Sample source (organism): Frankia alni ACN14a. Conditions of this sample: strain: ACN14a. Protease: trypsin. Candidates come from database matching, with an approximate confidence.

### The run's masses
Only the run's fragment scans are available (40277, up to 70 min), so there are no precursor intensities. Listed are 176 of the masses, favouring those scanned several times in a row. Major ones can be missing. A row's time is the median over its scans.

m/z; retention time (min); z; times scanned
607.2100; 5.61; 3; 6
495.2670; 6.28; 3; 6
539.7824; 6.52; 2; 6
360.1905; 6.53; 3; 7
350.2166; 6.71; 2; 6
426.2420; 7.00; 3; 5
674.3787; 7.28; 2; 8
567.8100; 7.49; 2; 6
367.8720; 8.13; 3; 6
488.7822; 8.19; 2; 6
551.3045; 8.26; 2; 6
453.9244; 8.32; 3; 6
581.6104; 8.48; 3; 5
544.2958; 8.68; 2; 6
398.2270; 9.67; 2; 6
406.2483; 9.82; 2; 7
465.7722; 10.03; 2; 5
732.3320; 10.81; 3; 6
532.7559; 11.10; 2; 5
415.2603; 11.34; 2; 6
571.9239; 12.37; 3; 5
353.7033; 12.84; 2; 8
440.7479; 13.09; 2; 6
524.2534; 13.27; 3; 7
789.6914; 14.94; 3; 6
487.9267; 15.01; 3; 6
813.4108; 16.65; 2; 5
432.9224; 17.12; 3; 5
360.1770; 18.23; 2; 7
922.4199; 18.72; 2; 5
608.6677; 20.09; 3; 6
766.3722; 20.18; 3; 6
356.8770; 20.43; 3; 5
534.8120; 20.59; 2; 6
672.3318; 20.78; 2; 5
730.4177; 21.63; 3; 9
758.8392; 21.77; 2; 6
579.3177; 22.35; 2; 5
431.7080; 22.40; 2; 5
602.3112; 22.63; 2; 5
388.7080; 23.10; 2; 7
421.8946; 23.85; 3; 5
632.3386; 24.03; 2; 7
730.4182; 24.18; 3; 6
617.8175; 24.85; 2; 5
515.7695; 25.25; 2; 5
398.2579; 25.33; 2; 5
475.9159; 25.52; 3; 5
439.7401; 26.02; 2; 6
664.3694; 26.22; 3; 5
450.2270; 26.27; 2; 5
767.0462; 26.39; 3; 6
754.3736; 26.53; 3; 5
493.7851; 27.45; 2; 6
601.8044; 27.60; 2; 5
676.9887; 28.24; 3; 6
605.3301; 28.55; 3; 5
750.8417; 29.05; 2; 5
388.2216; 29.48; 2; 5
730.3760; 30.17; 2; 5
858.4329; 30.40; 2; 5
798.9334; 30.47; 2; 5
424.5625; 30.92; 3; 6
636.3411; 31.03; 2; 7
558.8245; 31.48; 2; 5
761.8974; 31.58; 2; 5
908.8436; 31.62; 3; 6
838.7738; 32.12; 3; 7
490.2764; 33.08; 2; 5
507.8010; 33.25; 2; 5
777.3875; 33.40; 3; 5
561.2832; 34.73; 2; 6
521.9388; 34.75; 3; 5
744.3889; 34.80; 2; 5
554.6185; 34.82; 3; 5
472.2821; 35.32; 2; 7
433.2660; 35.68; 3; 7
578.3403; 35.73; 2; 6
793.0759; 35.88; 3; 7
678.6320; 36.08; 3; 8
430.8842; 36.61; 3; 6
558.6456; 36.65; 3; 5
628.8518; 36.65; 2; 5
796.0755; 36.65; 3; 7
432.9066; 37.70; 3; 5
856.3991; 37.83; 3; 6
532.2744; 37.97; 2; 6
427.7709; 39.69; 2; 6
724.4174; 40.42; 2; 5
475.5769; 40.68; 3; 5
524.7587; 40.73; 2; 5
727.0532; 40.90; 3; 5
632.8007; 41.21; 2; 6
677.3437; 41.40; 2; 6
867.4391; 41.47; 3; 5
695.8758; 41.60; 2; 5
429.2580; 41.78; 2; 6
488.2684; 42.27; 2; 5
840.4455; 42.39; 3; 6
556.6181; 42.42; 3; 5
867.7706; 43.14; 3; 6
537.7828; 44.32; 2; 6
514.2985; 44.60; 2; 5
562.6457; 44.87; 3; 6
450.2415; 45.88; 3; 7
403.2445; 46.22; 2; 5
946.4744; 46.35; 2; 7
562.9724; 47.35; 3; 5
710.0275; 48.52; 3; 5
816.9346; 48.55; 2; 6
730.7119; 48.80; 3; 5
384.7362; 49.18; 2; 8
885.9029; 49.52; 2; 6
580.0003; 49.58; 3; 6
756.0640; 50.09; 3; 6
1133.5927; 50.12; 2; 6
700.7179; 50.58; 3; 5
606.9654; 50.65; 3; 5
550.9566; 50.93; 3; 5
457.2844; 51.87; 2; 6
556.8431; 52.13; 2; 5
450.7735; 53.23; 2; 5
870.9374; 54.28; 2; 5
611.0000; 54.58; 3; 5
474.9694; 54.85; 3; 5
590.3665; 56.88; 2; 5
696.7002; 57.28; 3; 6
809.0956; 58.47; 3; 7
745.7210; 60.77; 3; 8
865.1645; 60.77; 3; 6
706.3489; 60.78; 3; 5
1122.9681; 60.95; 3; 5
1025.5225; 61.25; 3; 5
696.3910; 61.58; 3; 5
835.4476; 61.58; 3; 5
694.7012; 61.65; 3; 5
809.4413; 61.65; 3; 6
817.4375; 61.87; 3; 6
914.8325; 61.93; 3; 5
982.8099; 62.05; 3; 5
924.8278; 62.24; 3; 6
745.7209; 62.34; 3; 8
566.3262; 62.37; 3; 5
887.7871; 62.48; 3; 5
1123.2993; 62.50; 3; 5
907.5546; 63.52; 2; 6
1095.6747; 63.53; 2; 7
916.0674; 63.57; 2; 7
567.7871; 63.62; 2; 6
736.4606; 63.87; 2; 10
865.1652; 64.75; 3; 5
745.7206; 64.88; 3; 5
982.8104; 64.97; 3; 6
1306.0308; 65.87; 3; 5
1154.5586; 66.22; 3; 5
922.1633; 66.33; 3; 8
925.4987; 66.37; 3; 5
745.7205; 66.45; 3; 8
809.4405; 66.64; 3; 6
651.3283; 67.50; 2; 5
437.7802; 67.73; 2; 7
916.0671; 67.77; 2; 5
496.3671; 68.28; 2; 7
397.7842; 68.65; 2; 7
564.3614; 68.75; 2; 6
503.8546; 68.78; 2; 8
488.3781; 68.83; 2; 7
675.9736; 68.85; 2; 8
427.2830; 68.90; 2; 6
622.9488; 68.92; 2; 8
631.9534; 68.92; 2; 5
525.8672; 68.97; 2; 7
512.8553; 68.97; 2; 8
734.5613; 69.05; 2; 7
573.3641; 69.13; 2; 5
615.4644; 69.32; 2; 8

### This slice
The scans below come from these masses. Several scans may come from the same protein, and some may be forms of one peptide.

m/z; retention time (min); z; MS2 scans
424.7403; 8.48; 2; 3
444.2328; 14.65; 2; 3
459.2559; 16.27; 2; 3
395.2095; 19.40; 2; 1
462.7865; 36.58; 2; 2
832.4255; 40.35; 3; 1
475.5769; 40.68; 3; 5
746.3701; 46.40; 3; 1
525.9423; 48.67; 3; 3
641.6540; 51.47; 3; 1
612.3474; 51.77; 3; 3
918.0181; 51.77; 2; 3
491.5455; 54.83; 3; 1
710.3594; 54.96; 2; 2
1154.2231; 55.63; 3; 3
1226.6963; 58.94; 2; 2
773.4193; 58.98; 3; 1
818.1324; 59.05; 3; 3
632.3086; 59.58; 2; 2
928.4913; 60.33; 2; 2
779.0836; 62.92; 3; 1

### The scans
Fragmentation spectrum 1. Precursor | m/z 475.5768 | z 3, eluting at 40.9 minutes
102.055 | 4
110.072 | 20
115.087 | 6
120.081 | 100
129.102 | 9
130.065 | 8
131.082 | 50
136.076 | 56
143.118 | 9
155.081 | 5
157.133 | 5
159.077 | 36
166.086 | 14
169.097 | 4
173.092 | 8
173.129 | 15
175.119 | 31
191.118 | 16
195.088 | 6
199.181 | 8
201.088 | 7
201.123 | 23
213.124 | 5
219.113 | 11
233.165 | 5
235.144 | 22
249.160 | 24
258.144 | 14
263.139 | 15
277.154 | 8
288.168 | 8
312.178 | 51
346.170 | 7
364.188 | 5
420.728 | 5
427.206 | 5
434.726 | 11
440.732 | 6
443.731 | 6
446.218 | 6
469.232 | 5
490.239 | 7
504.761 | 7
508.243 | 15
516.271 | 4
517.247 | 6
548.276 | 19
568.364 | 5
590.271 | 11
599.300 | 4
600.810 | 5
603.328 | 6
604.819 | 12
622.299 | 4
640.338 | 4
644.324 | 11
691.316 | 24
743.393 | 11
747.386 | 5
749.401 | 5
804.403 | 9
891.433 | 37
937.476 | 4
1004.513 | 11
Annotated peaks:
y1 +R	175.12
y2 +H	312.18
y3 +D	427.21
y4 +Y	590.27
y5 +T	691.32
y6 +L	804.40
y7 +S	891.43
y7²⁺	446.22
y8 +L	1004.51
b2 +SA	159.08
b3 +V	258.14
a2	131.08
int LS-CO	173.13
int LS	201.12
int VY-CO	235.14
int YL-CO	249.16
int VY	263.14
int YL	277.15
int YLS	364.19
imm(H)	110.07
imm(Y)	136.08
Candidate: SAVYLSLTYDHR
Confidence in the match: 0.99
Alternatives: nothing close
From: Dihydrolipoamide acetyltransferase component of pyruvate dehydrogenase complex (sucB, Q0RFF3)

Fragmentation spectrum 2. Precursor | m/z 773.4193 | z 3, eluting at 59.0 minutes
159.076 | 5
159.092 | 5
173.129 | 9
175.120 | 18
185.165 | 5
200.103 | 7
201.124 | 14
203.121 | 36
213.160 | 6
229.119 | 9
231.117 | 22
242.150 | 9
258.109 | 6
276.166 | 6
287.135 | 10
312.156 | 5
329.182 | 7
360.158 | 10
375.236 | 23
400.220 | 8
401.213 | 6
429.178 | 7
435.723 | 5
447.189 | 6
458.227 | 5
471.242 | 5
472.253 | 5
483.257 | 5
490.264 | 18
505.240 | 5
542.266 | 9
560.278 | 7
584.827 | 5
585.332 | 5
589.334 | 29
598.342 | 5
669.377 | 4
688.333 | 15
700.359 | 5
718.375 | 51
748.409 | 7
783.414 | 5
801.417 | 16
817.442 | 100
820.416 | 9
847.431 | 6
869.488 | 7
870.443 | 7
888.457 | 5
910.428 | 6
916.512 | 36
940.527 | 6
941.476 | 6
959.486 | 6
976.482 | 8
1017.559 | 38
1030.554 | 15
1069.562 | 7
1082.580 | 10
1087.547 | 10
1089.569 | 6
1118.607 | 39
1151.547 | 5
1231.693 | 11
Annotated peaks:
y1 +R	175.12
y2 +T	276.17
y3 +V	375.24
y4 +D	490.26
y5 +V	589.33
y6 +E	718.38
y7 +V	817.44
y8 +V	916.51
y9 +T	1017.56
y10 +T	1118.61
y11 +L	1231.69
b2 +MV	231.12
b3 +E	360.16
b4 +S	447.19
b5 +L	560.28
b6 +Q	688.33
b7 +I	801.42
b8 +S	888.46
b9 +A	959.49
b10 +Q	1087.55
y4-H2O	472.25
y6-H2O	700.36
y7-H2O²⁺	400.22
b4-H2O	429.18
b5-H2O	542.27
b7-H2O	783.41
b8-H2O	870.44
b9-H2O	941.48
a2	203.12
int SA	159.08
int SL-CO	173.13
int AQ	200.10
int SL	201.12
int VE	229.12
int LQ	242.15
int SAQ	287.14
int SLQ	329.18
int ESLQ	458.23
Candidate: MVESLQISAQLTTVVEVDVTR
Confidence in the match: 0.90
Alternatives: nothing close
From: Dihydrolipoamide acetyltransferase component of pyruvate dehydrogenase complex (sucB, Q0RFF3)

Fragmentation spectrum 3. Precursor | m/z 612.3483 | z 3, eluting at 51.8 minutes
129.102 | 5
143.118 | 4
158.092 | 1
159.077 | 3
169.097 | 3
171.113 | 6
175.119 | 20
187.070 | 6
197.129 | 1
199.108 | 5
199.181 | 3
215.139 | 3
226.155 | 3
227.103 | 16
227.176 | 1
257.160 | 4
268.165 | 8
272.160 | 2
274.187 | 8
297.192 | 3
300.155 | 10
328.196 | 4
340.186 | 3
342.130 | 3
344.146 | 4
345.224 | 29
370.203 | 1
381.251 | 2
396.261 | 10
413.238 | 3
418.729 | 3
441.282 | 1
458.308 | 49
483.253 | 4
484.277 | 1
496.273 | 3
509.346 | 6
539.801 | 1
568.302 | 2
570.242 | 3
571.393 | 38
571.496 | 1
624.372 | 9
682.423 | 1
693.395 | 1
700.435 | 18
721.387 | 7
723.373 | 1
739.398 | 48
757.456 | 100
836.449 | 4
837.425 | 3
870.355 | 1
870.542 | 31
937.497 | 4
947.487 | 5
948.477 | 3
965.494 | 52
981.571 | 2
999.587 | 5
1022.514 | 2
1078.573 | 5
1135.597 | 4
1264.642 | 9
Annotated peaks:
y1 +R	175.12
y2 +V	274.19
y3 +A	345.22
y4 +I	458.31
y5 +I	571.39
y6 +E	700.44
y7 +G	757.46
y8 +L	870.54
y9 +E	999.59
b2 +KP	226.16
b3 +A	297.19
b4 +V	396.26
b5 +I	509.35
b6 +D	624.37
b7 +D	739.40
b7²⁺	370.20
b8 +P	836.45
b8²⁺	418.73
b9 +E	965.49
b9²⁺	483.25
b10 +L	1078.57
b11 +G	1135.60
b11²⁺	568.30
b12 +E	1264.64
y1-NH3	158.09
y2-NH3	257.16
y3-NH3	328.20
y4-NH3	441.28
y6-H2O	682.42
y9-H2O	981.57
b7-H2O	721.39
b9-H2O	947.49
a9	937.50
int AV-CO	143.12
int GE-CO	159.08
int PA	169.10
int AV	171.11
int GE	187.07
int PE-CO	199.11
int II-CO	199.18
int PE	227.10
int II	227.18
int PAV	268.17
int ELG	300.16
int PEL	340.19
int DPE	342.13
int IDD	344.15
int PAVI	381.25
int LGEI	413.24
int PAVID	496.27
Candidate: KPAVIDDPELGEIIAVR
Confidence in the match: 0.99
Alternatives: nothing close
From: Dihydrolipoamide acetyltransferase component of pyruvate dehydrogenase complex (sucB, Q0RFF3)

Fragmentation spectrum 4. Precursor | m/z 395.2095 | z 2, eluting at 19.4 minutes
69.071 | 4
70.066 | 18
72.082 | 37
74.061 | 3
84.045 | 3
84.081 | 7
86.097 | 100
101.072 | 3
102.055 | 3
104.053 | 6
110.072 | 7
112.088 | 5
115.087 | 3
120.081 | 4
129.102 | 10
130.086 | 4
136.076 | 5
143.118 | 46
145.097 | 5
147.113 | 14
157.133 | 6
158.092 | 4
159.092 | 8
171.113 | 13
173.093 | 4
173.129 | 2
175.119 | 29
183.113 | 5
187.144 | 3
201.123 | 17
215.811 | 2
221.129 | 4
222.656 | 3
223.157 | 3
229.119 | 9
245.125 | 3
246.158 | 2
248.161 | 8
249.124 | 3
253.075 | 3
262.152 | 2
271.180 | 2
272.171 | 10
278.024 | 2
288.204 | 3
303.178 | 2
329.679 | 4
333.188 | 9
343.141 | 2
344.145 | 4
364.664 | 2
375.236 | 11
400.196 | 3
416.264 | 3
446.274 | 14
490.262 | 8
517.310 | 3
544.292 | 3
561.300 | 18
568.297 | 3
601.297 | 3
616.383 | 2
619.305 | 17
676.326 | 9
Annotated peaks:
y1 +R	175.12
y2 +S	262.15
y3 +A	333.19
y4 +L	446.27
y5 +D	561.30
y6 +D	676.33
b2 +ID	229.12
b3 +D	344.15
y1-NH3	158.09
y2-NH3	245.13
a2	201.12
imm(L/I)	86.10
imm(R-NH3)	112.09
Candidate: IDDLASR
Confidence in the match: 0.75
Alternatives: LDDLASR 0.15; LDDIASR 0.05
These differ only by I and L, which have the same mass.
From: Dihydrolipoamide acetyltransferase component of pyruvate dehydrogenase complex (sucB, Q0RFF3)

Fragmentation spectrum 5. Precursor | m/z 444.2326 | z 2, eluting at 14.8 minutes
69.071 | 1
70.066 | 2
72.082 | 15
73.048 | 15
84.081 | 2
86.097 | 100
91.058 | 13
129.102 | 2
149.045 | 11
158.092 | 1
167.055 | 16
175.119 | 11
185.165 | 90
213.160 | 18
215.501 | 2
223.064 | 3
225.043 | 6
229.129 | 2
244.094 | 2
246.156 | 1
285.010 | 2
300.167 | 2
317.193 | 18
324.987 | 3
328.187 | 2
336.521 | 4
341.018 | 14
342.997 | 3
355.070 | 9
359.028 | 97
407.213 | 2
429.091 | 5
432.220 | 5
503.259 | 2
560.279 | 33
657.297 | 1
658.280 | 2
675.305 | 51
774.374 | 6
Annotated peaks:
y1 +R	175.12
y2 +A	246.16
y3 +A	317.19
y4 +D	432.22
y5 +A	503.26
y6 +G	560.28
y7 +D	675.31
y8 +V	774.37
b2 +IV	213.16
b3 +D	328.19
y1-NH3	158.09
y2-NH3	229.13
y3-NH3	300.17
y7-H2O	657.30
y7-NH3	658.28
a2	185.17
int DGA	244.09
imm(V)	72.08
imm(L/I)	86.10
Candidate: IVDGADAAR
Confidence in the match: 0.99
Alternatives: nothing close
From: Dihydrolipoamide acetyltransferase component of pyruvate dehydrogenase complex (sucB, Q0RFF3)

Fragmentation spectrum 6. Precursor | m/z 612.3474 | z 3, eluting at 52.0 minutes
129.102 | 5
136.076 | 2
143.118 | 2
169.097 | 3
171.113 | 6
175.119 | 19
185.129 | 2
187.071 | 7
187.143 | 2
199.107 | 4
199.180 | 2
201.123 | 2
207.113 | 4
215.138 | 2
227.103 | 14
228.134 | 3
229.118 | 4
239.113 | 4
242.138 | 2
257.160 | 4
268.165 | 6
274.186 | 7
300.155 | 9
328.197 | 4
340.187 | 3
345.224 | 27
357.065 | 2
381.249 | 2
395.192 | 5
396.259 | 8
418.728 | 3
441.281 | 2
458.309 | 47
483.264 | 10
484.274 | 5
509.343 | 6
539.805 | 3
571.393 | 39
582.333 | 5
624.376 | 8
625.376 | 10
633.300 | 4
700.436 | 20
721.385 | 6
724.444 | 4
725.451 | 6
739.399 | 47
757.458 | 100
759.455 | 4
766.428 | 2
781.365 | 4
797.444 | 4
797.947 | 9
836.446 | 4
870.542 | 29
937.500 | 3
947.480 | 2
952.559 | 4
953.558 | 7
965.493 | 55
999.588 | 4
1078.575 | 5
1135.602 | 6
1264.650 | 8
Same precursor as scan 3 and at about the same time. Recurring here: that scan's y2, y3, y4, y5, y6, y7, y8 and y9.
Annotated peaks:
y1 +R	175.12
y2 +V	274.19
y3 +A	345.22
y4 +I	458.31
y5 +I	571.39
y6 +E	700.44
y7 +G	757.46
y8 +L	870.54
y9 +E	999.59
b4	396.26
b5 +I	509.34
b6 +D	624.38
b7 +D	739.40
b8 +P	836.45
b8²⁺	418.73
b9 +E	965.49
b10 +L	1078.58
b11 +G	1135.60
b12 +E	1264.65
y2-NH3	257.16
y3-NH3	328.20
y4-NH3	441.28
b7-H2O	721.39
b9-H2O	947.48
a9	937.50
int AV-CO	143.12
int PA	169.10
int AV	171.11
int IA	185.13
int GE	187.07
int PE-CO	199.11
int ID-CO	201.12
int PE	227.10
int ID	229.12
int PAV	268.17
int ELG	300.16
int PEL	340.19
int PAVI	381.25
Candidate: KPAVIDDPELGEIIAVR
Confidence in the match: 0.99
Alternatives: nothing close
From: Dihydrolipoamide acetyltransferase component of pyruvate dehydrogenase complex (sucB, Q0RFF3)
Likely also present: HTPPAEFVDLVTVHLR (3+, m/z 611.00): b2 239.11, y5 625.38, b6 633.30, y6 724.44, y8 952.56

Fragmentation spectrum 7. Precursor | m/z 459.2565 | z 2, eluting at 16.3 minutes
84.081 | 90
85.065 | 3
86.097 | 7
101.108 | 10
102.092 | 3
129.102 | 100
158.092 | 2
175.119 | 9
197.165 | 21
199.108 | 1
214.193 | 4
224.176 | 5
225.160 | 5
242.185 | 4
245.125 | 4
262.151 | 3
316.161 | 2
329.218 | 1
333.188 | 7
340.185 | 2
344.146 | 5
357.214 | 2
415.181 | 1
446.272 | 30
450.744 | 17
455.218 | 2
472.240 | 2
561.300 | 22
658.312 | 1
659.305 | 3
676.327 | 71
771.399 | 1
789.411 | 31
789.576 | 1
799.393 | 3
Annotated peaks:
y1 +R	175.12
y2 +S	262.15
y3 +A	333.19
y4 +L	446.27
y5 +D	561.30
y6 +D	676.33
y7 +I	789.41
b2 +KI	242.19
b3 +D	357.21
b4 +D	472.24
y1-NH3	158.09
y2-NH3	245.13
y3-NH3	316.16
y6-H2O	658.31
y6-NH3	659.31
y7-H2O	771.40
b2-H2O	224.18
b2-NH3	225.16
b3-NH3	340.19
b4-NH3	455.22
a1	101.11
a2	214.19
a3	329.22
precursor-NH3²⁺	450.74
int IDD	344.15
int DDLA	415.18
imm(K-NH3)	84.08
imm(L/I)	86.10
Candidate: KIDDLASR
Confidence in the match: 0.99
Alternatives: nothing close
From: Dihydrolipoamide acetyltransferase component of pyruvate dehydrogenase complex (sucB, Q0RFF3)

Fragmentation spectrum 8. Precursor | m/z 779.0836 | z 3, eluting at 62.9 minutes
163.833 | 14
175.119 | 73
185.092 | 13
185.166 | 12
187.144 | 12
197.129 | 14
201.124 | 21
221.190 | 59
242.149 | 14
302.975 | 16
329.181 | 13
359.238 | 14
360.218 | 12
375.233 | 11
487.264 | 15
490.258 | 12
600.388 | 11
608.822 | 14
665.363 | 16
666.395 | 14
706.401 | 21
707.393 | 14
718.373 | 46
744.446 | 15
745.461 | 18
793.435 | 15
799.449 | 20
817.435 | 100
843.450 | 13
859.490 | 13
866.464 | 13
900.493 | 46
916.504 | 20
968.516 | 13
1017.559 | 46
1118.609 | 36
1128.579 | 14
Annotated peaks:
y1 +R	175.12
y3 +VT	375.23
y4 +D	490.26
y6 +EV	718.37
y7 +V	817.44
y8 +V	916.50
y9 +T	1017.56
y10 +T	1118.61
y13-NH3²⁺	707.39
int SL	201.12
int LQ	242.15
int SLQ	329.18
Candidate: M(+15.99)VESLQISAQLTTVVEVDVTR at M+1
Confidence in the match: 0.90
Alternatives: nothing close
From: Dihydrolipoamide acetyltransferase component of pyruvate dehydrogenase complex (sucB, Q0RFF3)

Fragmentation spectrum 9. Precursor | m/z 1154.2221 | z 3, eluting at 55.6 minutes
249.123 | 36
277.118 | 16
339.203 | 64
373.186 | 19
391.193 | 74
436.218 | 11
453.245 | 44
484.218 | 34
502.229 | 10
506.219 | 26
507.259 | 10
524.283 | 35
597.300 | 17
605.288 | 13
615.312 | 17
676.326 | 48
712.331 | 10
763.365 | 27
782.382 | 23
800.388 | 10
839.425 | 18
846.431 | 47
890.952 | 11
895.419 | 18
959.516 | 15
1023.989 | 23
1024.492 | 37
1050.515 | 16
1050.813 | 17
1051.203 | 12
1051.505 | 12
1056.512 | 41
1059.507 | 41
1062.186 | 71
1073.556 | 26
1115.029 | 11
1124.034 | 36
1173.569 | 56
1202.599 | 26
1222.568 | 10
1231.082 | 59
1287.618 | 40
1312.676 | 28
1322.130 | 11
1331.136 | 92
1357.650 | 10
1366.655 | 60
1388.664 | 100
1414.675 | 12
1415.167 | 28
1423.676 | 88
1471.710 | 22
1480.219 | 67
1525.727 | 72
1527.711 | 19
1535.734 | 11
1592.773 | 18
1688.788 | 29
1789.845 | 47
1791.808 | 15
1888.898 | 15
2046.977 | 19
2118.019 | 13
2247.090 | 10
Annotated peaks:
y3 +SER	391.19
y4 +D	506.22
y5 +V	605.29
y6 +A	676.33
y8 +GI	846.43
y9 +L	959.52
y10 +N	1073.56
y11 +E	1202.60
y13 +GE	1388.66
y14 +H	1525.73
y14²⁺	763.37
y15 +Y	1688.79
y16 +T	1789.85
y16²⁺	895.42
y17 +V	1888.90
y19 +GT	2046.98
y19²⁺	1023.99
y20 +A	2118.02
y20²⁺	1059.51
y21²⁺ +E	1124.03
y22²⁺ +V	1173.57
y23²⁺ +D	1231.08
y24²⁺ +L	1287.62
y25²⁺ +S	1331.14
y26²⁺ +A	1366.66
y27²⁺ +N	1423.68
y28²⁺ +L	1480.22
y30²⁺ +PQ	1592.77
y30³⁺	1062.19
b2 +EF	277.12
b4 +PQ	502.23
b5 +L	615.31
b7 +NA	800.39
b13	1414.68
b14 +G	1471.71
b29²⁺	1535.73
y3-H2O	373.19
y21-H2O²⁺	1115.03
y23-NH3²⁺	1222.57
y25-H2O²⁺	1322.13
y26-H2O²⁺	1357.65
y27-NH3²⁺	1415.17
b4-H2O	484.22
b5-H2O	597.30
b6-NH3	712.33
b7-H2O	782.38
a2	249.12
int PQL	339.20
int PQLN	453.25
int PQLNA	524.28
y19²⁺ isotope	1024.49
Candidate: EFPQLNASLDVEAGTVTYHGEENLGIAVDSER
Confidence in the match: 0.99
Alternatives: nothing close
From: Dihydrolipoamide acetyltransferase component of pyruvate dehydrogenase complex (sucB, Q0RFF3)

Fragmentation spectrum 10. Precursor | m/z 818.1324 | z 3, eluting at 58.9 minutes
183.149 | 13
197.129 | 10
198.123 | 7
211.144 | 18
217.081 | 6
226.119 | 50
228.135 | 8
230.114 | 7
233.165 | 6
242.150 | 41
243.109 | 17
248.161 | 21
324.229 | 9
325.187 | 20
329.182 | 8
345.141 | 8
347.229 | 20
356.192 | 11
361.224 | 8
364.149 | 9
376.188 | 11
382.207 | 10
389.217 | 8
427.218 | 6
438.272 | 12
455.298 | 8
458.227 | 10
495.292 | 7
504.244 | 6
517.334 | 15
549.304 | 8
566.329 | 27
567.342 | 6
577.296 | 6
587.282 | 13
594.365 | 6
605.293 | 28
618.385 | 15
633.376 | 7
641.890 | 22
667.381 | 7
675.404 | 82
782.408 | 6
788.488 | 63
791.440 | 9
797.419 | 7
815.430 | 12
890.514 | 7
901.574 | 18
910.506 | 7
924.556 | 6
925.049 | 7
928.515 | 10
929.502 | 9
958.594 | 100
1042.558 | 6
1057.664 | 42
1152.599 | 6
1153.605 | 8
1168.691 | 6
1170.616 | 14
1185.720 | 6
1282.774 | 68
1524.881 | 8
Annotated peaks:
y2 +TK	248.16
y3 +V	347.23
y5 +GI	517.33
y6 +T	618.39
y7 +G	675.40
y8 +L	788.49
y9 +I	901.57
y10 +G	958.59
y11 +V	1057.66
y12 +Q	1185.72
y13 +P	1282.77
y13²⁺	641.89
y15 +NQ	1524.88
y18²⁺ +PII	924.56
b3 +GAL	242.15
b4 +F	389.22
b5 +D	504.24
b6 +T	605.29
b8 +PI	815.43
b9 +I	928.52
b10 +N	1042.56
b11 +Q	1170.62
y12-NH3	1168.69
y13-NH3²⁺	633.38
b6-H2O	587.28
b8-H2O	797.42
b9-H2O	910.51
b11-H2O	1152.60
a4	361.22
a6	577.30
int PI-CO	183.15
int QP-CO	198.12
int PI	211.14
int DT	217.08
int QP	226.12
int IN	228.14
int NQ	243.11
int PII	324.23
int PQV	325.19
int LGTG	329.18
int INQ	356.19
int FDT	364.15
int LFD	376.19
int PQVG	382.21
int DTPI	427.22
int PIIN	438.27
int PQVGI	495.29
int PIINQ	566.33
y18²⁺ isotope	925.05
b11-H2O isotope	1153.61
Candidate: GALFDTPIINQPQVGILGTGIVTK
Confidence in the match: 0.99
Alternatives: nothing close
From: Dihydrolipoamide acetyltransferase component of pyruvate dehydrogenase complex (sucB, Q0RFF3)

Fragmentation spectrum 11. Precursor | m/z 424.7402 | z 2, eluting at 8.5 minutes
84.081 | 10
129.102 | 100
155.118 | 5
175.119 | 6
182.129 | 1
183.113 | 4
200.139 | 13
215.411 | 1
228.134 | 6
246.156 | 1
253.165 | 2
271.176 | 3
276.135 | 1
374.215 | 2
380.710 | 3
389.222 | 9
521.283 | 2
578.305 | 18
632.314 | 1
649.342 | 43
Annotated peaks:
y1 +R	175.12
y2 +A	246.16
y3 +Q	374.22
y4 +F	521.28
y5 +G	578.31
y6 +A	649.34
y7²⁺ +K	389.22
b2 +AK	200.14
b3 +A	271.18
y6-NH3	632.31
y7-NH3²⁺	380.71
b2-H2O	182.13
b2-NH3	183.11
b3-H2O	253.17
int FQ	276.14
imm(K-NH3)	84.08
Candidate: AKAGFQAR
Confidence in the match: 0.99
Alternatives: nothing close
From: Dihydrolipoamide acetyltransferase component of pyruvate dehydrogenase complex (sucB, Q0RFF3)

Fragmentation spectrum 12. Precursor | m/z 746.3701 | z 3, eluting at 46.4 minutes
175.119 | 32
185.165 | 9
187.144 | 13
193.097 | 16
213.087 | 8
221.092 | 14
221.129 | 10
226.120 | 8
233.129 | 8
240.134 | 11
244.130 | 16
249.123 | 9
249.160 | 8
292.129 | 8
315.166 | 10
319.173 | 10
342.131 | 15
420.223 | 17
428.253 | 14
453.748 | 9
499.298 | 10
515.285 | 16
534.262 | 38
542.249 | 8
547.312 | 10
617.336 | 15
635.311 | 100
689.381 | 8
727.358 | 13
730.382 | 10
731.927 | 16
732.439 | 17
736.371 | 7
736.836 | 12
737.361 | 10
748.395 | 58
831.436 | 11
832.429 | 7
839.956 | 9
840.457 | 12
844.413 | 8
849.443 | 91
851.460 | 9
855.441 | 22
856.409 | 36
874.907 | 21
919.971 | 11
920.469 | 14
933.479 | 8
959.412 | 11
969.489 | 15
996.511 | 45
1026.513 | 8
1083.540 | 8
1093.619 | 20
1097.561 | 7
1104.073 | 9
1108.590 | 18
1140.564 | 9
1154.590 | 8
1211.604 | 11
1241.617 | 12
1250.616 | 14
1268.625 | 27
Annotated peaks:
y1 +R	175.12
y3 +GS	319.17
y4 +T	420.22
y5 +N	534.26
y6 +T	635.31
y7 +L	748.40
y8 +T	849.44
y9 +F	996.51
y10 +T	1097.56
y11 +G	1154.59
y12 +G	1211.60
y13 +G	1268.63
b3 +AN(+0.98)K	315.17
b4 +I	428.25
b5 +S	515.29
b7 +PD	727.36
b8 +E	856.41
b9 +L	969.49
b10 +G	1026.51
b11 +G	1083.54
b12 +G	1140.56
b13 +T	1241.62
y7-H2O	730.38
y8-H2O	831.44
y8-NH3	832.43
y13-H2O	1250.62
b15-H2O²⁺	736.37
int PD	213.09
int TF-CO	221.13
int N(+0.98)K	244.13
int TF	249.12
int PDE	342.13
Candidate: AN(+0.98)KISPDELGGGTFTLTNTGSR
Confidence in the match: 0.98
Alternatives: nothing close
From: Dihydrolipoamide acetyltransferase component of pyruvate dehydrogenase complex (sucB, Q0RFF3)

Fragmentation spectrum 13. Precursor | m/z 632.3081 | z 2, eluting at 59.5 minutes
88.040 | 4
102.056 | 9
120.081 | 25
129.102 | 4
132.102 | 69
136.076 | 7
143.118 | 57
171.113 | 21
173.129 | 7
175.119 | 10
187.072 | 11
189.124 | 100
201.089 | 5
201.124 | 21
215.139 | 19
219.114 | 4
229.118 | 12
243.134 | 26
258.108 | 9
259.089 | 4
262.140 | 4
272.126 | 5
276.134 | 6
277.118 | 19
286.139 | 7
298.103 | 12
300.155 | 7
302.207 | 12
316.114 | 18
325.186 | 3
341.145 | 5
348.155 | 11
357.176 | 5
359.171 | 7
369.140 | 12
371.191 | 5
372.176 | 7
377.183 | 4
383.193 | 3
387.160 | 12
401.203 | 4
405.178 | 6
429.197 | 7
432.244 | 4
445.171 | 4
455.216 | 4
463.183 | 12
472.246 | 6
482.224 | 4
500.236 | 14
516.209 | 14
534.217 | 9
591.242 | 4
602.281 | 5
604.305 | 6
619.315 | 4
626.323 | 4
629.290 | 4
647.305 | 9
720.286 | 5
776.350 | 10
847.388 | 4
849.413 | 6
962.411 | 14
Annotated peaks:
y1 +L	132.10
y2 +G	189.12
y3 +L	302.21
b2 +LE	243.13
b3 +E	372.18
b4 +G	429.20
b5 +A	500.24
b6 +F	647.31
b7 +E	776.35
b8 +A	847.39
b9 +D	962.41
y2-H2O	171.11
b5-H2O	482.22
b6-H2O	629.29
a2	215.14
a4	401.20
int EG	187.07
int EA	201.09
int DL-CO	201.12
int AF	219.11
int DL	229.12
int EGA	258.11
int GAF	276.13
int FE	277.12
int DLG	286.14
int EEG-H2O	298.10
int ADL	300.16
int EEG	316.11
int AFE	348.16
int ADLG	357.18
int EGAF	405.18
int FEAD	463.18
imm(D)	88.04
imm(E)	102.06
imm(F)	120.08
Candidate: LEEGAFEADLGL
Confidence in the match: 0.99
Alternatives: nothing close
From: Dihydrolipoamide acetyltransferase component of pyruvate dehydrogenase complex (sucB, Q0RFF3)

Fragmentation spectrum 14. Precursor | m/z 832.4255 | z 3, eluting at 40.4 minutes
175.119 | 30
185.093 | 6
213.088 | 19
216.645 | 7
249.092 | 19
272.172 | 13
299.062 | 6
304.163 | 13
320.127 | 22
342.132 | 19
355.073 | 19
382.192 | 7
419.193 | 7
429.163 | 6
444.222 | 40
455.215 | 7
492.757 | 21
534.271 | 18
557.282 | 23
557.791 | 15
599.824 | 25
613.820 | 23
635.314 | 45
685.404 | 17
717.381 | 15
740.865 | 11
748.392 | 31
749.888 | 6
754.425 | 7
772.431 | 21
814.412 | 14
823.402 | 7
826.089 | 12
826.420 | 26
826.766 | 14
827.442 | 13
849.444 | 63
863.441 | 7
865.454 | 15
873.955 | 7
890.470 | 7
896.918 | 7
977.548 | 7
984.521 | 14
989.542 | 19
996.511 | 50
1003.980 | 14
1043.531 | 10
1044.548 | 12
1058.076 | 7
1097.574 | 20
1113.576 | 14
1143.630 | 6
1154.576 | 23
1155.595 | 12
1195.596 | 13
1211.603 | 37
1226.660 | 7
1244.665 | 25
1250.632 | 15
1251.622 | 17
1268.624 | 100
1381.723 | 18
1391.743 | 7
Annotated peaks:
y1 +R	175.12
y5	534.27
y6 +T	635.31
y7 +L	748.39
y8 +T	849.44
y9 +F	996.51
y10 +T	1097.57
y11 +G	1154.58
y12 +G	1211.60
y13 +G	1268.62
y14 +L	1381.72
b4	444.22
b6 +KI	685.40
b7 +S	772.43
b9 +PD	984.52
b9²⁺	492.76
b10²⁺ +E	557.28
b11 +L	1226.66
b11²⁺	613.82
b15²⁺	749.89
b16²⁺ +F	823.40
y13-H2O	1250.63
y18-NH3²⁺	896.92
b7-H2O	754.43
b15-H2O²⁺	740.87
b16-H2O²⁺	814.41
precursor-H2O³⁺	826.09
precursor-NH3³⁺	826.42
int SP	185.09
int PD	213.09
int PDE	342.13
int SPDE	429.16
int PDEL	455.22
Candidate: TRAN(+0.98)KISPDELGGGTFTLTNTGSR at M+1
Confidence in the match: 0.90
Alternatives: nothing close
From: Dihydrolipoamide acetyltransferase component of pyruvate dehydrogenase complex (sucB, Q0RFF3)

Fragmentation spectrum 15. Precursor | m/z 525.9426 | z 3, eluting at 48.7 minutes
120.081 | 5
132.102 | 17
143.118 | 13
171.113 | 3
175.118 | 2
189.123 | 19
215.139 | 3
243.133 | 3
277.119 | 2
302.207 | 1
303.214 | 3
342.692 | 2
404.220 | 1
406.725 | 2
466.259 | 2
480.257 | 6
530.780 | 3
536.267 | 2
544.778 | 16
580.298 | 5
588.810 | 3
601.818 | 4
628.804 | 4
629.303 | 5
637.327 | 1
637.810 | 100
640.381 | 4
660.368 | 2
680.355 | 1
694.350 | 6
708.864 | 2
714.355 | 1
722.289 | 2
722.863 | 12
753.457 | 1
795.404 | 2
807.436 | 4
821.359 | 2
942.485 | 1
Compared with scan 13, this peptide measures about 312.20 Da heavier. The peaks in common include scan 13's y1, y2 and y3.
Annotated peaks:
y1 +L	132.10
y2 +G	189.12
y3 +L	302.21
b5²⁺	342.69
b7²⁺ +GA	406.73
b8²⁺ +F	480.26
b9²⁺ +E	544.78
b10²⁺ +A	580.30
b11²⁺ +D	637.81
b12²⁺ +L	694.35
b13²⁺ +G	722.86
y2-H2O	171.11
b7-NH3	795.40
b8-NH3	942.49
b9-NH3²⁺	536.27
b11-H2O²⁺	628.80
b11-NH3²⁺	629.30
b13-NH3²⁺	714.36
int LE-CO	215.14
int LE	243.13
int FE	277.12
imm(F)	120.08
Candidate: RRLEEGAFEADLGL
Confidence in the match: 0.99
Alternatives: nothing close
From: Dihydrolipoamide acetyltransferase component of pyruvate dehydrogenase complex (sucB, Q0RFF3)

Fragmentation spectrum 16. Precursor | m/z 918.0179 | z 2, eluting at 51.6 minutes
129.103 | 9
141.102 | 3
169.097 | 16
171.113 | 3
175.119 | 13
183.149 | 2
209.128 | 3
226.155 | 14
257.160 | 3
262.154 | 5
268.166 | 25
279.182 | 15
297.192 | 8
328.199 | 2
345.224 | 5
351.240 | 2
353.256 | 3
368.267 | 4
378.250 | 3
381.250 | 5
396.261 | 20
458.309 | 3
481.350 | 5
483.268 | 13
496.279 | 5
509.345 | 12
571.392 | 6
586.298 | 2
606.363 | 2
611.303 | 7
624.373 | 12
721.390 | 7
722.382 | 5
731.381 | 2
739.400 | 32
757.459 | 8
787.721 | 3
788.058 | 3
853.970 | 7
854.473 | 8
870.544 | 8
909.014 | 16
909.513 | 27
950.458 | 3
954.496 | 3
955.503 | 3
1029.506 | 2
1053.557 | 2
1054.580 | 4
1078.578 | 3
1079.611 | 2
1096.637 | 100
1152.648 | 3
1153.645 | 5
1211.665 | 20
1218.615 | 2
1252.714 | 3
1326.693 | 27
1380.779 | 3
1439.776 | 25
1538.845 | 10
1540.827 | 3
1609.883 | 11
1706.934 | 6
The same neutral mass as scan 6, in a different charge state and at about the same time. Shared peaks include that scan's b7, b10, y1, y3, y4, y5, y7 and y8.
Annotated peaks:
y1 +R	175.12
y3 +AV	345.22
y4 +I	458.31
y5 +I	571.39
y7 +GE	757.46
y8 +L	870.54
y10 +PE	1096.64
y11 +D	1211.67
y12 +D	1326.69
y13 +I	1439.78
y14 +V	1538.85
y15 +A	1609.88
y16 +P	1706.93
y16²⁺	853.97
b2 +KP	226.16
b3 +A	297.19
b4 +V	396.26
b5 +I	509.35
b6 +D	624.37
b7 +D	739.40
b10 +PEL	1078.58
y2-NH3	257.16
y3-NH3	328.20
y10-NH3	1079.61
b2-NH3	209.13
b3-H2O	279.18
b4-H2O	378.25
b6-H2O	606.36
b7-H2O	721.39
a4	368.27
a5	481.35
precursor-H2O²⁺	909.01
precursor-NH3²⁺	909.51
int PA-CO	141.10
int PA	169.10
int AV	171.11
int PAV	268.17
int PAVI	381.25
int PAVID	496.28
int PAVIDD	611.30
y16²⁺ isotope	854.47
Candidate: KPAVIDDPELGEIIAVR
Confidence in the match: 0.99
Alternatives: nothing close
From: Dihydrolipoamide acetyltransferase component of pyruvate dehydrogenase complex (sucB, Q0RFF3)

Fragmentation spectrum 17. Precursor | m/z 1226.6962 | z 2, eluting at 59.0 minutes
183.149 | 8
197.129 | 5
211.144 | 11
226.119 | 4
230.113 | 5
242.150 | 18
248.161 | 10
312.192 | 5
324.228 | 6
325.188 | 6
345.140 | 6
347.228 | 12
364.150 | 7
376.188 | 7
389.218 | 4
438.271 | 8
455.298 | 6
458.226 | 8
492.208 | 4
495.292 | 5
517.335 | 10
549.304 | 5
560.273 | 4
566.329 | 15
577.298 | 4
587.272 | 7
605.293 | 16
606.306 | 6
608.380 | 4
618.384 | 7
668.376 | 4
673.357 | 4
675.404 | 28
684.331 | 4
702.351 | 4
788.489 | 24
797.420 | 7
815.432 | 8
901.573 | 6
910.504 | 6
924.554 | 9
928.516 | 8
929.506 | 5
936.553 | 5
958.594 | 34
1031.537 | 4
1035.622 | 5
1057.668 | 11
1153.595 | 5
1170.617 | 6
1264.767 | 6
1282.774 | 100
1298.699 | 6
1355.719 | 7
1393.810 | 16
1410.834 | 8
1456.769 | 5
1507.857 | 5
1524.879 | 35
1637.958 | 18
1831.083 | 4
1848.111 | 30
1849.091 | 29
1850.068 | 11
Same neutral mass as scan 10, in a different charge state and at about the same time. Shared peaks include scan 10's y7, y8, y9, y10, y11, y13, y15 and y18²⁺.
Annotated peaks:
y2 +TK	248.16
y3 +V	347.23
y5 +GI	517.34
y6 +T	618.38
y7 +G	675.40
y8 +L	788.49
y9 +I	901.57
y10 +G	958.59
y11 +V	1057.67
y13 +PQ	1282.77
y14 +Q	1410.83
y15 +N	1524.88
y16 +I	1637.96
y18 +PI	1848.11
y18²⁺	924.55
b3 +GAL	242.15
b4 +F	389.22
b6 +DT	605.29
b7 +P	702.35
b8 +I	815.43
b9 +I	928.52
b11 +NQ	1170.62
y13-H2O	1264.77
y14-NH3	1393.81
y15-NH3	1507.86
y18-NH3	1831.08
b7-H2O	684.33
b8-H2O	797.42
b9-H2O	910.50
b11-NH3	1153.60
a6	577.30
int PI-CO	183.15
int PI	211.14
int QP	226.12
int TPI	312.19
int PII	324.23
int PQV	325.19
int FDT	364.15
int LFD	376.19
int PIIN	438.27
int PQVGI	495.29
int PIINQ	566.33
int PQVGIL	608.38
Candidate: GALFDTPIINQPQVGILGTGIVTK
Confidence in the match: 0.99
Alternatives: nothing close
From: Dihydrolipoamide acetyltransferase component of pyruvate dehydrogenase complex (sucB, Q0RFF3)
Likely also present: TGVATLC(+57.02)VDDERPPYSFVTLTGPVALSEDLAEVR (3+, m/z 1226.62): y9 1031.54, y12 1298.70, y13 1355.72, y14 1456.77

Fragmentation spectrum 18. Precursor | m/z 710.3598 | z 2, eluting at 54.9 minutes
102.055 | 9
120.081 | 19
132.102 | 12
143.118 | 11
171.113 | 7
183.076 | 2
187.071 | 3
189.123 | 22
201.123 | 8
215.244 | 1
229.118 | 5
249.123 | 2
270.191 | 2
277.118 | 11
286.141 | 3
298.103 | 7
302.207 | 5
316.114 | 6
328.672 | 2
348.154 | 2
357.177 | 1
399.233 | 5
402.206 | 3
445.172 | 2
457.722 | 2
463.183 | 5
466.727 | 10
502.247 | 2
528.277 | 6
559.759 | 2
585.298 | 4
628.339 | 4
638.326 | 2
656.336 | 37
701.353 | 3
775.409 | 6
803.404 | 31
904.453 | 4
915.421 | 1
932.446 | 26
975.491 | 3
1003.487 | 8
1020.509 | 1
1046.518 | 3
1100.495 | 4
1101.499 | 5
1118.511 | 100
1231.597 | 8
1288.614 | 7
Against scan 15, this peptide measures about 156.10 Da lighter. Recurring here: that scan's y1, y2 and y3. Moved by the same mass, divided by the ion's charge: scan 15's b7²⁺ to 328.67 (b6²⁺ here), b8²⁺ to 402.21 (b7²⁺ here), b9²⁺ to 466.73 (b8²⁺ here), b10²⁺ to 502.25 (b9²⁺ here), b11²⁺ to 559.76 (b10²⁺ here).
Annotated peaks:
y1 +L	132.10
y2 +G	189.12
y3 +L	302.21
b2 +RL	270.19
b3 +E	399.23
b4 +E	528.28
b5 +G	585.30
b6 +A	656.34
b6²⁺	328.67
b7 +F	803.40
b7²⁺	402.21
b8 +E	932.45
b8²⁺	466.73
b9 +A	1003.49
b9²⁺	502.25
b10 +D	1118.51
b10²⁺	559.76
b11 +L	1231.60
b12 +G	1288.61
y2-H2O	171.11
b6-H2O	638.33
b8-NH3	915.42
b8-H2O²⁺	457.72
b10-H2O	1100.50
a6	628.34
a7	775.41
a8	904.45
a9	975.49
precursor-H2O²⁺	701.35
int EG	187.07
int DL-CO	201.12
int DL	229.12
int FE-CO	249.12
int FE	277.12
int DLG	286.14
int EEG-H2O	298.10
int EEG	316.11
int AFE	348.15
int ADLG	357.18
int FEAD	463.18
imm(E)	102.06
imm(F)	120.08
b10-H2O isotope	1101.50
Candidate: RLEEGAFEADLGL
Confidence in the match: 0.99
Alternatives: nothing close
From: Dihydrolipoamide acetyltransferase component of pyruvate dehydrogenase complex (sucB, Q0RFF3)

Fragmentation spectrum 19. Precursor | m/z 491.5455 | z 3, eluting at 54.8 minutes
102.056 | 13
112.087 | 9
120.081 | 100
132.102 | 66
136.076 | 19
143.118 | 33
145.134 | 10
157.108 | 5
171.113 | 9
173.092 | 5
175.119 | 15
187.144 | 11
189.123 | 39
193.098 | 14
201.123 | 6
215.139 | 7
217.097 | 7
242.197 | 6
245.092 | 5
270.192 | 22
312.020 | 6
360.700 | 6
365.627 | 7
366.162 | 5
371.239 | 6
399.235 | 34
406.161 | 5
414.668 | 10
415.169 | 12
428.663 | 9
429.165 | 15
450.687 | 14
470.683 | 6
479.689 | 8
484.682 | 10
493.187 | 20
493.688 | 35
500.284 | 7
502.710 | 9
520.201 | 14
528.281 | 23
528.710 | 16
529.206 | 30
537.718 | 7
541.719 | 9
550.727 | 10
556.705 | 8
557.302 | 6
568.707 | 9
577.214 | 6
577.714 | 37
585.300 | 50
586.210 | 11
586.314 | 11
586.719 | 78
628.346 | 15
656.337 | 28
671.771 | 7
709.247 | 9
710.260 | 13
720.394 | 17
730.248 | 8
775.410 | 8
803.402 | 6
Against scan 18, this peptide measures about 52.91 Da heavier. Recurring here: that scan's b2, b3, b4, b5, b6, b7, y1 and y2. Moved by the same mass, divided by the ion's charge: scan 18's b8²⁺ to 493.19, b10²⁺ to 586.21.
Annotated peaks:
y1 +L	132.10
y2 +G	189.12
b2 +RL	270.19
b3 +E	399.24
b4 +E	528.28
b5 +G	585.30
b6 +A	656.34
b7 +F	803.40
b8²⁺ +E(+52.91)	493.19
b10²⁺ +AD	586.21
y2-H2O	171.11
b10-H2O²⁺	577.21
a2	242.20
a3	371.24
a4	500.28
a5	557.30
a6	628.35
a7	775.41
imm(E)	102.06
imm(R-NH3)	112.09
imm(F)	120.08
Candidate: RLEEGAFEADLGL, carrying an iron(III) ion in place of three protons (+52.911 Da) at an undetermined site
Confidence in the match: 0.90
Alternatives: nothing close
From: Dihydrolipoamide acetyltransferase component of pyruvate dehydrogenase complex (sucB, Q0RFF3)

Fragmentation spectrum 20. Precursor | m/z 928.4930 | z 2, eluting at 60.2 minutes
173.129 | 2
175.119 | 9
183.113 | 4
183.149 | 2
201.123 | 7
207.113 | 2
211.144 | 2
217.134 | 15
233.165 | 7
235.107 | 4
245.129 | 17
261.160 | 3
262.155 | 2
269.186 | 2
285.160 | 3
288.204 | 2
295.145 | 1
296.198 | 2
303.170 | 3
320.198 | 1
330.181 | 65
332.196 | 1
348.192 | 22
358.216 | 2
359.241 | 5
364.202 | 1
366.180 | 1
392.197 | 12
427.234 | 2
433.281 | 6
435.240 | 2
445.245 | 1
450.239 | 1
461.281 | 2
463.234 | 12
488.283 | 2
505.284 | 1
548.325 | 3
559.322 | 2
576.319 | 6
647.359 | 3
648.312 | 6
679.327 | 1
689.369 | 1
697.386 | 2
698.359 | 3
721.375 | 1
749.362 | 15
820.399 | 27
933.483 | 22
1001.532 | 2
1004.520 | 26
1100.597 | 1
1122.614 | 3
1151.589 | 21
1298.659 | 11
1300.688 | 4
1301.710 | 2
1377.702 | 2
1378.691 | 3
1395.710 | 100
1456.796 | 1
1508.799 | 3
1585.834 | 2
Annotated peaks:
y1 +R	175.12
y2 +L	288.20
y3 +A	359.24
y4 +E	488.28
y5 +C(+57.02)	648.31
y6 +T	749.36
y7 +A	820.40
y8 +L	933.48
y9 +A	1004.52
y10 +F	1151.59
y11 +F	1298.66
y12 +P	1395.71
y12²⁺	698.36
y13 +L	1508.80
b2 +LS	201.12
b3 +F	348.19
b4 +L	461.28
y12-H2O	1377.70
y12-NH3	1378.69
b2-H2O	183.11
b3-H2O	330.18
a2	173.13
a3	320.20
a4	433.28
int LP-CO	183.15
int SF-CO	207.11
int LP	211.14
int PF-CO	217.13
int FL-CO	233.17
int SF	235.11
int PF	245.13
int FL	261.16
int FF	295.15
int FAL	332.20
int FLP	358.22
int FFA	366.18
int PFF	392.20
int SFLP	445.25
int PFFA	463.23
int FLPF	505.28
int PFFAL	576.32
int PFFALA	647.36
Candidate: LSFLPFFALATC(+57.02)EALR
Confidence in the match: 0.99
Alternatives: nothing close
From: Dihydrolipoamide acetyltransferase component of pyruvate dehydrogenase complex (sucB, Q0RFF3)

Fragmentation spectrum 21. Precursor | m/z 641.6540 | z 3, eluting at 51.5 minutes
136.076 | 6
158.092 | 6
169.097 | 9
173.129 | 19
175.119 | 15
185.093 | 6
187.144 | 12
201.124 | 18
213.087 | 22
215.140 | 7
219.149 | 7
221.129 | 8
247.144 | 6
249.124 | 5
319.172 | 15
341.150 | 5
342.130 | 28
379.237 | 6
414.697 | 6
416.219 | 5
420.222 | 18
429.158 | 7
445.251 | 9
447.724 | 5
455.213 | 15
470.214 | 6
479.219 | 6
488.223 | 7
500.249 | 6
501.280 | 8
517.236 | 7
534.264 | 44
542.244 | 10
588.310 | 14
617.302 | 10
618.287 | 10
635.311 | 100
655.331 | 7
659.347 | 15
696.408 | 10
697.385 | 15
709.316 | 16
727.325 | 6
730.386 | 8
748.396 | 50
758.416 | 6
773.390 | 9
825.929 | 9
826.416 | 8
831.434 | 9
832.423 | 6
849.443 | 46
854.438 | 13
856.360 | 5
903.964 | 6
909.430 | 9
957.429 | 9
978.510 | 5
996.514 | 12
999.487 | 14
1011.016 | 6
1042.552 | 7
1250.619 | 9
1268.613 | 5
Compared with scan 12, this peptide measures about 314.15 Da lighter. The peaks in common include scan 12's y3, y4, y5, y6, y7, y8, y9 and y13. Shifted by that mass: that scan's b9 to 655.33 (b6 here).
Annotated peaks:
y1 +R	175.12
y3 +GS	319.17
y4 +T	420.22
y5 +N	534.26
y6 +T	635.31
y7 +L	748.40
y8 +T	849.44
y9 +F	996.51
y13	1268.61
b2 +IS	201.12
b5 +PDE	542.24
b6 +L	655.33
y1-NH3	158.09
y5-NH3	517.24
y6-H2O	617.30
y6-NH3	618.29
y7-H2O	730.39
y8-H2O	831.43
y8-NH3	832.42
y8-H2O²⁺	416.22
y9-H2O	978.51
y13-H2O	1250.62
b10-H2O	909.43
a2	173.13
int SP	185.09
int TL-CO	187.14
int PD	213.09
int TL	215.14
int TF-CO	221.13
int TF	249.12
int PDE	342.13
int PDEL	455.21
Candidate: ISPDELGGGTFTLTNTGSR
Confidence in the match: 0.99
Alternatives: nothing close
From: Dihydrolipoamide acetyltransferase component of pyruvate dehydrogenase complex (sucB, Q0RFF3)

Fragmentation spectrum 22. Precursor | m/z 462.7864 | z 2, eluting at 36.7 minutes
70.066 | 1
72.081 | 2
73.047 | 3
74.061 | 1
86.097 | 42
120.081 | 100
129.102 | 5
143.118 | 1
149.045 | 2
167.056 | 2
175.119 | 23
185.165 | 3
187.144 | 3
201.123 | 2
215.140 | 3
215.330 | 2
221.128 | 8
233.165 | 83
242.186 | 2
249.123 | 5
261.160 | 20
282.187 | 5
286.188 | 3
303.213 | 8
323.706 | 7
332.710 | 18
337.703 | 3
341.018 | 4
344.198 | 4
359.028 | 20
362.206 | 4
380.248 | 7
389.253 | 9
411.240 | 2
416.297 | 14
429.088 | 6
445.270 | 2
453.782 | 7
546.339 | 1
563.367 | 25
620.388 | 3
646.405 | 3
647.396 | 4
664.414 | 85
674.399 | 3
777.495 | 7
Annotated peaks:
y1 +R	175.12
y2 +K	303.21
y3 +I	416.30
y4 +F	563.37
y4²⁺	282.19
y5 +T	664.41
y5²⁺	332.71
y6 +L	777.50
y6²⁺	389.25
b2 +FL	261.16
b3 +T	362.21
y2-NH3	286.19
y4-NH3	546.34
y5-H2O	646.41
y5-H2O²⁺	323.71
y6-H2O²⁺	380.25
b3-H2O	344.20
a2	233.17
precursor-H2O²⁺	453.78
int LT-CO	187.14
int LT	215.14
int TF-CO	221.13
int IK	242.19
int TF	249.12
imm(T)	74.06
imm(L/I)	86.10
imm(F)	120.08
Candidate: FLTFIKR
Confidence in the match: 0.99
Alternatives: nothing close
From: Dihydrolipoamide acetyltransferase component of pyruvate dehydrogenase complex (sucB, Q0RFF3)

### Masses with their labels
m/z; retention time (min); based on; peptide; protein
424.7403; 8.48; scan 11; AKAGFQAR; sucB
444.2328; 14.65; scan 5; IVDGADAAR; sucB
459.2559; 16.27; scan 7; KIDDLASR; sucB
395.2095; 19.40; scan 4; IDDLASR (I or L uncertain); sucB
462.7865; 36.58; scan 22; FLTFIKR; sucB
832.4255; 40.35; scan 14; TRAN(+0.98)KISPDELGGGTFTLTNTGSR at M+1; sucB
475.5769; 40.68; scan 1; SAVYLSLTYDHR; sucB
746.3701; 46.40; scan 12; AN(+0.98)KISPDELGGGTFTLTNTGSR; sucB
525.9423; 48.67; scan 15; RRLEEGAFEADLGL; sucB
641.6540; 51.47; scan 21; ISPDELGGGTFTLTNTGSR; sucB
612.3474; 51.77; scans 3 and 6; KPAVIDDPELGEIIAVR; sucB
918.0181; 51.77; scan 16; KPAVIDDPELGEIIAVR; sucB
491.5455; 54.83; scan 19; RLEEGAFEADLGL, carrying an iron(III) ion in place of three protons (+52.911 Da) at an undetermined site; sucB
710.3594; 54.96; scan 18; RLEEGAFEADLGL; sucB
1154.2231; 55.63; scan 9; EFPQLNASLDVEAGTVTYHGEENLGIAVDSER; sucB
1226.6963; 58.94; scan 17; GALFDTPIINQPQVGILGTGIVTK; sucB
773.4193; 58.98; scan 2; MVESLQISAQLTTVVEVDVTR; sucB
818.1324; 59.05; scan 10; GALFDTPIINQPQVGILGTGIVTK; sucB
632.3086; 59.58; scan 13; LEEGAFEADLGL; sucB
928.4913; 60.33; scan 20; LSFLPFFALATC(+57.02)EALR; sucB
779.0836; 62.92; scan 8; M(+15.99)VESLQISAQLTTVVEVDVTR at M+1; sucB

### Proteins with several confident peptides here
- Scans 1, 2, 3, 4, 5, 6, 7, 8, 9, 10, 11, 12, 13, 14, 15, 16, 17, 18, 19, 20, 21 and 22: 17 peptides of Dihydrolipoamide acetyltransferase component of pyruvate dehydrogenase complex (sucB, Q0RFF3). These scans cover residues 280-300, 308-315, 320-367 and 388-501 of its 501 residues.